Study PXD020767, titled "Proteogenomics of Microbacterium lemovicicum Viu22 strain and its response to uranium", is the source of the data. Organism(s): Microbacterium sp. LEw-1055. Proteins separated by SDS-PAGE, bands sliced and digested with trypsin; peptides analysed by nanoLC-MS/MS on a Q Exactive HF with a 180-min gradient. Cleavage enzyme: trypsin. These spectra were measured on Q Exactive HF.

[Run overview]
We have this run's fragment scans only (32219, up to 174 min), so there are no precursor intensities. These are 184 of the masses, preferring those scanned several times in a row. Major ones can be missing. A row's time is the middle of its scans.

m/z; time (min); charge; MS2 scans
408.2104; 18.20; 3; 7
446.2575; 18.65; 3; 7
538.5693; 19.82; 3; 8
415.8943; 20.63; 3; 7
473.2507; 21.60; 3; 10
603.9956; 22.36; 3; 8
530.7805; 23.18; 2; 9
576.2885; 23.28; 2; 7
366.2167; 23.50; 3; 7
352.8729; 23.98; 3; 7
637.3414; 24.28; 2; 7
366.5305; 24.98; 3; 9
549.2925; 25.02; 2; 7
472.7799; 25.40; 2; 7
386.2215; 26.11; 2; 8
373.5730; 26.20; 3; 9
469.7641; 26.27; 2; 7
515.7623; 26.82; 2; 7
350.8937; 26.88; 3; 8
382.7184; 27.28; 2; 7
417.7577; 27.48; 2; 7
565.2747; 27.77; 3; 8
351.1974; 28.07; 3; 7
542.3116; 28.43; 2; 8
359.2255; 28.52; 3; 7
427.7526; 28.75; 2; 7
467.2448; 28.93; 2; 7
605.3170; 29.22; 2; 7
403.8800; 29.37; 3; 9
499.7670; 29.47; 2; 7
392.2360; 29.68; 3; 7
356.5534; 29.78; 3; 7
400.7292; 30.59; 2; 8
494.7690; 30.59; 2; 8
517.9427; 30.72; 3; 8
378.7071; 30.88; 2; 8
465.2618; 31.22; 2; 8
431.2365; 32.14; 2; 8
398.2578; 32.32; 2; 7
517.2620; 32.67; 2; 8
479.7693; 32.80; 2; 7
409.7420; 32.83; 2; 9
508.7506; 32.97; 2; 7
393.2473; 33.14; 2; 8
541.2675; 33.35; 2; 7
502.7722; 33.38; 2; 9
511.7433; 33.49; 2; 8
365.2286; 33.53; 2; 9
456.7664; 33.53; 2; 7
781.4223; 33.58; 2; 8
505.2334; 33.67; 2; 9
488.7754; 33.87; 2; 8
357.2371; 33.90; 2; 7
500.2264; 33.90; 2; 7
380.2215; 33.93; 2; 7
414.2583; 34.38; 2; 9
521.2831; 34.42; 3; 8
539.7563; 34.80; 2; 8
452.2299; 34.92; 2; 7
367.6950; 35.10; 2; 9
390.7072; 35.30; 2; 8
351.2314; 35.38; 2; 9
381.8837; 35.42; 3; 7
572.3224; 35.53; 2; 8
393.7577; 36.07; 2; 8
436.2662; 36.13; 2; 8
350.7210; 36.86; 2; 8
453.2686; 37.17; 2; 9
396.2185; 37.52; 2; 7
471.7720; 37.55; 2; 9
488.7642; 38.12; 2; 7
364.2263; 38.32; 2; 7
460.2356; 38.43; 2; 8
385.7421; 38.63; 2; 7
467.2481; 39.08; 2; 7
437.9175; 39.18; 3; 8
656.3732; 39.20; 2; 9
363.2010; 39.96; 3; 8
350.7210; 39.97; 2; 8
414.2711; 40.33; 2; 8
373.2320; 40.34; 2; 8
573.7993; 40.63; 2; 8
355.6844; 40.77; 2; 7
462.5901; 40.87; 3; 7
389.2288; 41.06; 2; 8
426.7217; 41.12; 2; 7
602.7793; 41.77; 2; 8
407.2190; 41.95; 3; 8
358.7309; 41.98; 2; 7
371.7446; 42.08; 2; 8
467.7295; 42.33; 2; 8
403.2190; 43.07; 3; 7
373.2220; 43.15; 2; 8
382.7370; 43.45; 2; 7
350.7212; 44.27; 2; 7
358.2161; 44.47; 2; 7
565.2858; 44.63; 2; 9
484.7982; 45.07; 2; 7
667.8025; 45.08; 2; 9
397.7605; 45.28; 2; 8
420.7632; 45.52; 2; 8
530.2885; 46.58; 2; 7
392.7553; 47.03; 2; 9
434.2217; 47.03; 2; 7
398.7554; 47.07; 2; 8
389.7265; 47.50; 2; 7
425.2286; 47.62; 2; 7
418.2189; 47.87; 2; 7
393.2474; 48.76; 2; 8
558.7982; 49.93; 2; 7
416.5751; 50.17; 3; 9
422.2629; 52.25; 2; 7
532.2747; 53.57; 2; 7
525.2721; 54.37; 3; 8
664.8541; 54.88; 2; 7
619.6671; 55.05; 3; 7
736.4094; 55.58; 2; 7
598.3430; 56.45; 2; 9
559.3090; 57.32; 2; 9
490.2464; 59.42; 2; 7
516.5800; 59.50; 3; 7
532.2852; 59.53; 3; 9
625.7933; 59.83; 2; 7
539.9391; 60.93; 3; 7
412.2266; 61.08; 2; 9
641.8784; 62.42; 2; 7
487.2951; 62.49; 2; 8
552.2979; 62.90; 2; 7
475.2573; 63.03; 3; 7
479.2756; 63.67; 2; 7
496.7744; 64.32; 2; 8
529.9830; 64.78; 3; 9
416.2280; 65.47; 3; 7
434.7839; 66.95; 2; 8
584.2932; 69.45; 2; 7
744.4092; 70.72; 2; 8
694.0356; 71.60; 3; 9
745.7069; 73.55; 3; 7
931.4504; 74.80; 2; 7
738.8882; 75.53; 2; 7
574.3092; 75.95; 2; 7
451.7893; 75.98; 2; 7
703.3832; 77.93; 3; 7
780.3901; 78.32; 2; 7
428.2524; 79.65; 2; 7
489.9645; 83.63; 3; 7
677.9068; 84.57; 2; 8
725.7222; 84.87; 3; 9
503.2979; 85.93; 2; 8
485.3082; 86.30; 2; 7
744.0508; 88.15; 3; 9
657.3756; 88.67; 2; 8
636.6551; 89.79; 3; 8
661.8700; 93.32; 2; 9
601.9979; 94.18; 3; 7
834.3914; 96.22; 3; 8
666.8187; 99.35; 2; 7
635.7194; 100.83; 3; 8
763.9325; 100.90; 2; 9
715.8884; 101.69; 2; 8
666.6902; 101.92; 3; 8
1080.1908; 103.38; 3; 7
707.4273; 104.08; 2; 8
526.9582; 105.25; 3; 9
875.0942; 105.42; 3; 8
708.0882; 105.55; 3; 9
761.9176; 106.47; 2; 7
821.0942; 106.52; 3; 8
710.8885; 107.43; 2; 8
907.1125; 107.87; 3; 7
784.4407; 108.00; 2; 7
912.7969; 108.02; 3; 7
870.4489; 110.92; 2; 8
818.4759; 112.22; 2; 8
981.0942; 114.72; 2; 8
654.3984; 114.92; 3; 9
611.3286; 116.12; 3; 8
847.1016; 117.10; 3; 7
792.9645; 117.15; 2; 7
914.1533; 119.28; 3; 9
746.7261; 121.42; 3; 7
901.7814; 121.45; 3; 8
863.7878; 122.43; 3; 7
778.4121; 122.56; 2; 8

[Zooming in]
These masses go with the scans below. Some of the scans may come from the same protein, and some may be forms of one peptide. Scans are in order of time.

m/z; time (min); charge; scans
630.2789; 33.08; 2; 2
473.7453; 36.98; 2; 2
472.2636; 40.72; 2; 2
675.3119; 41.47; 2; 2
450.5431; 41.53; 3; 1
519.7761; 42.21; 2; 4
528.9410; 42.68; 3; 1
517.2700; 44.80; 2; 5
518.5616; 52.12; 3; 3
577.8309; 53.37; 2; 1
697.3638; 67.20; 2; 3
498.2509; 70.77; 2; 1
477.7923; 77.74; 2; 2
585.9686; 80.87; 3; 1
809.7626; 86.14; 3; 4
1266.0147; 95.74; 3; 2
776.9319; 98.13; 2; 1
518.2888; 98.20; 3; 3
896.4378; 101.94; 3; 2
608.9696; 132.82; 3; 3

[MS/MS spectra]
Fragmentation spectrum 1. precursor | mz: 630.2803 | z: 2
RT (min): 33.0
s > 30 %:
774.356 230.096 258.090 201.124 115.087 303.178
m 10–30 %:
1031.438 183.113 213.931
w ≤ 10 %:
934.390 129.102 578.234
First choice: EVPC(cam)PVC(cam)DGAR, probability 0.99
Fragment matches: 774.356 y_7, 230.096 int PC(cam)-28, 258.090 int PC(cam), 201.124 a_2, 303.178 y_3, 1031.438 y_9, 934.390 y_8, 578.234 y_5

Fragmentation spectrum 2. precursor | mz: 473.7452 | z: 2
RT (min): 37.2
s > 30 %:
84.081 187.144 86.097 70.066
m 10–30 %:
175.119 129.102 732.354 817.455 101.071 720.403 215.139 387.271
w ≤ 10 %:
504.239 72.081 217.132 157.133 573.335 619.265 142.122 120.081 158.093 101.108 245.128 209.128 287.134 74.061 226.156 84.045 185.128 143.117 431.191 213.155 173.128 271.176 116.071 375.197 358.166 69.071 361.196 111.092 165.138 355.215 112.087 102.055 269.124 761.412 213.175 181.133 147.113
First choice: TIIDEAER, probability 0.98
Fragment matches: 187.144 a_2, 86.097 Imm-L/I, 175.119 y_1, 732.354 y_6, 215.139 b_2, 504.239 y_4, 619.265 y_5, 158.093 y_1-17, 287.134 y_2-17, 74.061 a_1, 84.045 Imm-E-18, 375.197 y_3, 358.166 y_3-17, 112.087 Imm-R-17, 102.055 Imm-E
Probably mixed in: KPFADVIR (2+, m/z 473.28): 226.156 b_2, 387.271 y_3, 573.335 y_5, 720.403 y_6, 817.455 y_7

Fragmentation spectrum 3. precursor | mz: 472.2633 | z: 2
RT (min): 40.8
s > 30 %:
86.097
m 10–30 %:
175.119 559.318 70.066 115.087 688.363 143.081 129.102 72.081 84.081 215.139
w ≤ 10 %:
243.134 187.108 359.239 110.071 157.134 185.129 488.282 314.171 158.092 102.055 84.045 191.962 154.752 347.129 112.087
First choice: AALEAEIAR, probability 0.99
Fragment matches: 86.097 Imm-L/I, 175.119 y_1, 559.318 y_5, 115.087 a_2, 688.363 y_6, 143.081 b_2, 215.139 int LE-28, 243.134 int LE, 359.239 y_3, 157.134 int AL-28, 185.129 int AL, 488.282 y_4, 314.171 int ALE, 158.092 y_1-17, 102.055 Imm-E, 84.045 Imm-E-18, 112.087 Imm-R-17

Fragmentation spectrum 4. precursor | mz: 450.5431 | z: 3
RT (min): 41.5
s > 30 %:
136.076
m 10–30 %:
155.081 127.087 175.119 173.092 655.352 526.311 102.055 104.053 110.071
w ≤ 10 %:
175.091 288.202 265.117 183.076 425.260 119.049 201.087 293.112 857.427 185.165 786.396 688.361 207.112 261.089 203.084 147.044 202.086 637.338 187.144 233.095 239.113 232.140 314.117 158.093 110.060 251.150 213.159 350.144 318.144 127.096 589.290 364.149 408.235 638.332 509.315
First choice: EAYEAMETHLR, probability 0.99
Fragment matches: 136.076 Imm-Y, 175.119 y_1, 173.092 a_2, 655.352 y_5, 526.311 y_4, 102.055 a_1, 104.053 Imm-M, 110.071 Imm-H, 175.091 int AM-28, 288.202 y_2, 265.117 int YE-28, 183.076 b_2-18, 425.260 y_3, 201.087 b_2, 293.112 int YE, 857.427 y_7, 786.396 y_6, 261.089 int ME, 203.084 int AM, 637.338 y_5-18, 233.095 int ME-28, 239.113 int TH, 158.093 y_1-17, 251.150 int HL, 364.149 b_3, 408.235 y_3-17, 638.332 y_5-17

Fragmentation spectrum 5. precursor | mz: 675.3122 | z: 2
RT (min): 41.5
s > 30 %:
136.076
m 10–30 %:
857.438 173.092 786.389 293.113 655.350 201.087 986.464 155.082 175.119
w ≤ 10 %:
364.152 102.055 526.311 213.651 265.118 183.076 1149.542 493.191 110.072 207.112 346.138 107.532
The same neutral mass as scan 4, at another charge and at about the same time. Shared peaks include that scan's b_2, b_3, y_1, y_4, y_5, y_6 and y_7.
First choice: EAYEAMETHLR, probability 0.99
Fragment matches: 136.076 Imm-Y, 857.438 y_7, 173.092 a_2, 786.389 y_6, 293.113 int YE, 655.350 y_5, 201.087 b_2, 986.464 y_8, 175.119 y_1, 364.152 b_3, 102.055 a_1, 526.311 y_4, 265.118 int YE-28, 183.076 b_2-18, 1149.542 y_9, 493.191 b_4, 110.072 Imm-H, 346.138 b_3-18

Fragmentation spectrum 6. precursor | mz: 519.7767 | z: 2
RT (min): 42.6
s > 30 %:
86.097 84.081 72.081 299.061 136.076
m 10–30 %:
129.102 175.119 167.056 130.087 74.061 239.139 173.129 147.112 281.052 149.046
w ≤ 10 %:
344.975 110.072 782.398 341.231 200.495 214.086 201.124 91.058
First choice: unassigned

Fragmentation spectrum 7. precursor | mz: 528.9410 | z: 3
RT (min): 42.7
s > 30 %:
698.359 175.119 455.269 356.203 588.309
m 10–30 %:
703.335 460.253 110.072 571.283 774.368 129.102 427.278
First choice: RAGAVQDLADQGIDR, probability 0.99
Fragment matches: 698.359 b_7, 175.119 y_1, 455.269 b_5, 356.203 b_4, 588.309 y_5, 703.335 y_6, 460.253 y_4, 571.283 y_5-17, 774.368 y_7, 427.278 a_5

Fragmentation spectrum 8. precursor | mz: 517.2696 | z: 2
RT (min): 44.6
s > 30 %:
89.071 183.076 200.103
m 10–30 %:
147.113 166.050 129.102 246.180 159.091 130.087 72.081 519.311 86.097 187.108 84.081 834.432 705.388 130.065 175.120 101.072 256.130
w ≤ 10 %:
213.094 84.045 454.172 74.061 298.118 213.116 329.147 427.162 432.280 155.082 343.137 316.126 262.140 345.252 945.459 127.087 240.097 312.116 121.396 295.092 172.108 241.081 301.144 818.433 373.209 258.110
First choice: AQEWSSVVK, probability 0.99
Fragment matches: 183.076 b_2-17, 200.103 b_2, 147.113 y_1, 129.102 y_1-18, 246.180 y_2, 159.091 Imm-W, 130.087 y_1-17, 72.081 Imm-V, 519.311 y_5, 187.108 int SV, 84.081 Imm-K-17, 834.432 y_7, 705.388 y_6, 101.072 Imm-Q, 84.045 Imm-E-18, 298.118 int EW-18, 329.147 b_3, 432.280 y_4, 316.126 int EW, 345.252 y_3, 945.459 y_8-17, 240.097 int QE-18, 312.116 b_3-17, 172.108 a_2, 373.209 int SSVV, 258.110 int QE

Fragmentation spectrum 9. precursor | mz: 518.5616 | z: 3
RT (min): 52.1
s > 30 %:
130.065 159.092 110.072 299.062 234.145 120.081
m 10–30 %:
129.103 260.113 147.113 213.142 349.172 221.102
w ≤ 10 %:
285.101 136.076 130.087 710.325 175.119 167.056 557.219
First choice: HM(ox)GTNWTFDVDSK, probability 0.98
Fragment matches: 159.092 Imm-W, 110.072 Imm-H, 234.145 y_2, 120.081 Imm-F, 129.103 y_1-18, 147.113 y_1, 349.172 y_3, 221.102 b_2-64, 285.101 b_2, 130.087 y_1-17, 710.325 y_6, 557.219 b_5

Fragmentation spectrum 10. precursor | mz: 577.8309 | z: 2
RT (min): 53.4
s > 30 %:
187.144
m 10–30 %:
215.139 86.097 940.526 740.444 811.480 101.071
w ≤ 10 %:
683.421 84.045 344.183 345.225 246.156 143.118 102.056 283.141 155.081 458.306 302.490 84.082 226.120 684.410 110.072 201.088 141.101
First choice: TLEAGPQLVRA, probability 0.99
Fragment matches: 187.144 a_2, 215.139 b_2, 86.097 Imm-L/I, 940.526 y_9, 740.444 y_7, 811.480 y_8, 101.071 Imm-Q, 683.421 y_6, 84.045 Imm-E-18, 344.183 b_3, 345.225 y_3, 246.156 y_2, 102.056 Imm-E, 283.141 int GPQ, 155.081 int GP, 458.306 y_4, 226.120 int PQ, 201.088 int EA

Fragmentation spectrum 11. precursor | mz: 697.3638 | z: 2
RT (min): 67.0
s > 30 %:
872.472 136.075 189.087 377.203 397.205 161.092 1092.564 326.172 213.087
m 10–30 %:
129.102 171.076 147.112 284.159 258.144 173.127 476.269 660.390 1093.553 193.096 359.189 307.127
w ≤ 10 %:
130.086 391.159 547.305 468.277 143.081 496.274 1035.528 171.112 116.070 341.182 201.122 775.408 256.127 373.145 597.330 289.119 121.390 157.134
First choice: TSIGYPDLAVTEK, probability 0.99
Fragment matches: 872.472 y_8, 136.075 Imm-Y, 189.087 b_2, 377.203 y_3, 397.205 int PDLA, 161.092 a_2, 1092.564 y_10, 326.172 int PDL, 213.087 int PD, 129.102 y_1-18, 171.076 b_2-18, 147.112 y_1, 284.159 b_3-18, 258.144 y_2-18, 173.127 int SI-28, 476.269 y_4, 660.390 y_6, 359.189 b_4, 130.086 y_1-17, 547.305 y_5, 496.274 int PDLAV, 1035.528 y_9, 171.112 int IG, 341.182 b_4-18, 201.122 int SI, 775.408 y_7

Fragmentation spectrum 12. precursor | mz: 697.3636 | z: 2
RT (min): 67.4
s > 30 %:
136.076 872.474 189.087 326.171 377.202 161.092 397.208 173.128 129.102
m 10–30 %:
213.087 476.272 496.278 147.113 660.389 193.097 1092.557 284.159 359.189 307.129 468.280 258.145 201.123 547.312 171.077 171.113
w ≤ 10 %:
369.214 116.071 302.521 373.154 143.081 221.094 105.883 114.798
The same precursor as scan 11 and at about the same time. The peaks in common include that scan's b_4, y_1, y_3, y_4, y_5, y_6, y_8 and y_10.
First choice: TSIGYPDLAVTEK, probability 0.99
Fragment matches: 136.076 Imm-Y, 872.474 y_8, 189.087 b_2, 326.171 int PDL, 377.202 y_3, 161.092 a_2, 397.208 int PDLA, 173.128 int SI-28, 129.102 y_1-18, 213.087 int PD, 476.272 y_4, 496.278 int PDLAV, 147.113 y_1, 660.389 y_6, 193.097 int GY-28, 1092.557 y_10, 284.159 b_3-18, 359.189 b_4, 258.145 y_2-18, 201.123 int SI, 547.312 y_5, 171.077 b_2-18, 171.113 int IG, 221.094 int GY

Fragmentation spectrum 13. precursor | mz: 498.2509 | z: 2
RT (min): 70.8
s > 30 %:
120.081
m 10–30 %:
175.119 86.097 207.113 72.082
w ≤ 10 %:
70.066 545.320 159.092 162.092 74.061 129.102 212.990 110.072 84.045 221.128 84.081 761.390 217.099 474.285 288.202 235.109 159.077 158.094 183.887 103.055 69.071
First choice: FSTDAWLR, probability 0.99
Fragment matches: 120.081 Imm-F, 175.119 y_1, 86.097 Imm-L/I, 207.113 a_2, 545.320 y_4, 159.092 Imm-W, 74.061 Imm-T, 761.390 y_6, 217.099 b_2-18, 474.285 y_3, 288.202 y_2, 235.109 b_2, 158.094 y_1-17

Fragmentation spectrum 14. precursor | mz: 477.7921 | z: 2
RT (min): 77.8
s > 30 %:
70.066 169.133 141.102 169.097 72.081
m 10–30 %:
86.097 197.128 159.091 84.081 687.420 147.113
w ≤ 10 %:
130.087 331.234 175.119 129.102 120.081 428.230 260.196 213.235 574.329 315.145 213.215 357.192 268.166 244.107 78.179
First choice: APVLGWALK, probability 0.99
Fragment matches: 70.066 Imm-P, 169.133 int PV-28, 141.102 a_2, 169.097 b_2, 72.081 Imm-V, 86.097 Imm-L/I, 197.128 int PV, 159.091 Imm-W, 84.081 Imm-K-17, 687.420 y_6, 147.113 y_1, 130.087 y_1-17, 331.234 y_3, 129.102 y_1-18, 428.230 int LGWA, 260.196 y_2, 574.329 y_5, 315.145 int GWA, 357.192 int LGW, 268.166 b_3, 244.107 int GW

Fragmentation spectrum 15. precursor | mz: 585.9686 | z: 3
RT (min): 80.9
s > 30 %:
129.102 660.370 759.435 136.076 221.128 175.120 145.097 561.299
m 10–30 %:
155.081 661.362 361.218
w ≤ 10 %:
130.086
First choice: ATTFFDDAKVVAEVSR, probability 0.90
Fragment matches: 660.370 y_6, 759.435 y_7, 175.120 y_1, 145.097 a_2, 561.299 y_5, 155.081 b_2-18, 361.218 y_3

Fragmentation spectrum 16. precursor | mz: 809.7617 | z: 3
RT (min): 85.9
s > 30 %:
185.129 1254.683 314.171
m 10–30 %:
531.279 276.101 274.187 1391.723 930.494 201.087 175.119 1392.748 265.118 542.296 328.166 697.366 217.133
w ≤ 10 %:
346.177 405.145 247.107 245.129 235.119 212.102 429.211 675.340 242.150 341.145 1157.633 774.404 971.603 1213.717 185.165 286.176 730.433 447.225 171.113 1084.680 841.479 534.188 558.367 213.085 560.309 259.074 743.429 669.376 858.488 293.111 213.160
First choice: IAEYPFTTLHPNLGVVQSGEVR, probability 0.90
Fragment matches: 185.129 b_2, 1254.683 y_12, 314.171 b_3, 274.187 y_2, 1391.723 y_13, 930.494 y_9, 201.087 int AE, 175.119 y_1, 265.118 int EY-28, 328.166 int PFT-18, 697.366 int PFTTLH, 217.133 int PF-28, 346.177 int PFT, 245.129 int PF, 235.119 int HP, 212.102 int PN, 675.340 y_6, 1157.633 y_11, 774.404 y_7, 286.176 a_3, 447.225 int PFTT, 171.113 int LG, 560.309 int PFTTL, 293.111 int EY

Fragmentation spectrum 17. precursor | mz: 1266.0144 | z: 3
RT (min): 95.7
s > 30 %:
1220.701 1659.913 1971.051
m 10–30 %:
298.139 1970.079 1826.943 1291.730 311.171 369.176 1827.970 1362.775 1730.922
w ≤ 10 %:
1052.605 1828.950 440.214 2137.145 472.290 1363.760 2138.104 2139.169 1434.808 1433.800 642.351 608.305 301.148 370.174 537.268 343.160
First choice: IRKEDVLTAAEAASAAASAPAAAPEAAAPAPAALEVSPLR, probability 0.90
Fragment matches: 1220.701 y_12, 1659.913 y_17, 298.139 int APE, 1970.079 y_21, 1826.943 b_19, 1291.730 y_13, 311.171 int APAA, 369.176 int AAPE, 1362.775 y_14, 1730.922 y_18, 1052.605 y_10, 440.214 int PEAAA, 2137.145 b_23, 472.290 y_4, 1434.808 y_15 iso1, 1433.800 y_15, 642.351 b_5, 301.148 int AASA, 537.268 int PAAAPE, 343.160 int AAEA

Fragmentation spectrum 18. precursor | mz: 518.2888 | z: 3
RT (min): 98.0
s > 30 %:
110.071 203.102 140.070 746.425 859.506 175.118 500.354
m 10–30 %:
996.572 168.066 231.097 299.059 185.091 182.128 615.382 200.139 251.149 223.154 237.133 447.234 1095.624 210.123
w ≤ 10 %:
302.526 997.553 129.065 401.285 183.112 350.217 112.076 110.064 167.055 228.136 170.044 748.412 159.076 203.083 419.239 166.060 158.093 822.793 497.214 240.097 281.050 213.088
First choice: TEQVVHLMDVLLR, probability 0.99
Fragment matches: 110.071 Imm-H, 203.102 a_2, 746.425 y_6, 859.506 y_7, 175.118 y_1, 500.354 y_4, 996.572 y_8, 231.097 b_2, 615.382 y_5, 200.139 int QV-28, 251.149 int HL, 223.154 int HL-28, 237.133 int VH, 1095.624 y_9, 401.285 y_3, 350.217 int VHL, 228.136 int QV, 158.093 y_1-17, 497.214 int HLMD, 213.088 b_2-18

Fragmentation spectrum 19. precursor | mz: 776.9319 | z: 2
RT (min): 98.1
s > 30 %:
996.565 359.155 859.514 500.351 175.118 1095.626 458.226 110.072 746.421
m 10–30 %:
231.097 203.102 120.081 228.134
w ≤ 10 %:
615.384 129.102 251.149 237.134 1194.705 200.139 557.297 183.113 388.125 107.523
Same neutral mass as scan 18, at another charge and at about the same time. Recurring here: that scan's b_2, y_1, y_4, y_5, y_6, y_7, y_8 and y_9.
First choice: TEQVVHLMDVLLR, probability 0.99
Fragment matches: 996.565 y_8, 359.155 b_3, 859.514 y_7, 500.351 y_4, 175.118 y_1, 1095.626 y_9, 458.226 b_4, 110.072 Imm-H, 746.421 y_6, 231.097 b_2, 203.102 a_2, 228.134 int QV, 615.384 y_5, 251.149 int HL, 237.134 int VH, 1194.705 y_10, 200.139 int QV-28, 557.297 b_5

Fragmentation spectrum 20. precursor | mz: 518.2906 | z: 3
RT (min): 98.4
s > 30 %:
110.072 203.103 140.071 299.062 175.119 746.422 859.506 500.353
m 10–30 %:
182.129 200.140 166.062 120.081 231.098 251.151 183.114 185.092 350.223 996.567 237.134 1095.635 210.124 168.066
The same neutral mass as scan 19, at another charge and at about the same time. The peaks in common include that scan's b_2, y_1, y_4, y_6, y_7, y_8 and y_9.
First choice: TEQVVHLMDVLLR, probability 0.99
Fragment matches: 110.072 Imm-H, 203.103 a_2, 175.119 y_1, 746.422 y_6, 859.506 y_7, 500.353 y_4, 231.098 b_2, 251.151 int HL, 996.567 y_8, 237.134 int VH, 1095.635 y_9

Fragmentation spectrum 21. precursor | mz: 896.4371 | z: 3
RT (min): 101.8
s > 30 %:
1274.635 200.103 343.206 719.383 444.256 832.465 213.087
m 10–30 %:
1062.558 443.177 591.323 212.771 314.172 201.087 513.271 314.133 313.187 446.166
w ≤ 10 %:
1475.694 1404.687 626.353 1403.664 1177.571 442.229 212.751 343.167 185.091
First choice: AQIEALGSWDAAAEPDTEIQFTPAR, probability 0.99
Fragment matches: 1274.635 y_11, 200.103 b_2, 343.206 y_3, 719.383 y_6, 444.256 y_4, 832.465 y_7, 213.087 int PD, 1062.558 y_9, 443.177 int EPDT, 591.323 y_5, 314.172 int IEA, 201.087 int EA, 513.271 b_5, 314.133 int PDT, 313.187 b_3, 446.166 int GSWD, 626.353 b_6, 1403.664 y_12, 1177.571 y_10, 442.229 b_4, 185.091 int PD-28

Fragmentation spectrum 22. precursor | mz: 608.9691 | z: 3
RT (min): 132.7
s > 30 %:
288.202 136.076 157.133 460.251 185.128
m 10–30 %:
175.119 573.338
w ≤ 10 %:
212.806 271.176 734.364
First choice: MNVFPDFGSLSGIGDLR, probability 0.90
Fragment matches: 288.202 y_2, 460.251 y_4, 175.119 y_1, 573.338 y_5, 271.176 y_2-17

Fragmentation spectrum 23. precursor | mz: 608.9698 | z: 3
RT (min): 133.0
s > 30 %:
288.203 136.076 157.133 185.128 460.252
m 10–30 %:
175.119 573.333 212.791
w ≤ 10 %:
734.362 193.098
Same precursor as scan 22 and at about the same time. Shared peaks include scan 22's y_1, y_2, y_4 and y_5.
First choice: MNVFPDFGSLSGIGDLR, probability 0.90
Fragment matches: 288.203 y_2, 460.252 y_4, 175.119 y_1, 573.333 y_5

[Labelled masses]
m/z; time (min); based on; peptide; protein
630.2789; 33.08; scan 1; EVPC(cam)PVC(cam)DGAR; -
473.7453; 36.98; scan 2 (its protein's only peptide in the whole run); TIIDEAER; Nuclease SbcCD subunit C (A0A2T7WJE8) (rests on one peptide)
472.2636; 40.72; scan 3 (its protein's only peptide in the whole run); AALEAEIAR; cpfC (rests on one peptide)
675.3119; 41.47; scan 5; EAYEAMETHLR; -
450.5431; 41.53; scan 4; EAYEAMETHLR; -
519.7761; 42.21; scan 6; unknown; -
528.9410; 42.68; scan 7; RAGAVQDLADQGIDR; -
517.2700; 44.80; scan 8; AQEWSSVVK; -
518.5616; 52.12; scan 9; HM(ox)GTNWTFDVDSK; -
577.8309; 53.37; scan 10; TLEAGPQLVRA; -
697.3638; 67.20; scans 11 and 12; TSIGYPDLAVTEK; -
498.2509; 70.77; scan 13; FSTDAWLR; -
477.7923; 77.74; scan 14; APVLGWALK; -
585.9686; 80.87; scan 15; ATTFFDDAKVVAEVSR; -
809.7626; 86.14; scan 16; IAEYPFTTLHPNLGVVQSGEVR; -
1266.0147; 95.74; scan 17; IRKEDVLTAAEAASAAASAPAAAPEAAAPAPAALEVSPLR; -
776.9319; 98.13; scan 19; TEQVVHLMDVLLR; -
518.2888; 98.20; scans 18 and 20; TEQVVHLMDVLLR; -
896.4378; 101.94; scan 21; AQIEALGSWDAAAEPDTEIQFTPAR; -
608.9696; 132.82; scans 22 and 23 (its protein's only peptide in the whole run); MNVFPDFGSLSGIGDLR; DUF6112 family protein (A0ACD4B3M1) (rests on one peptide)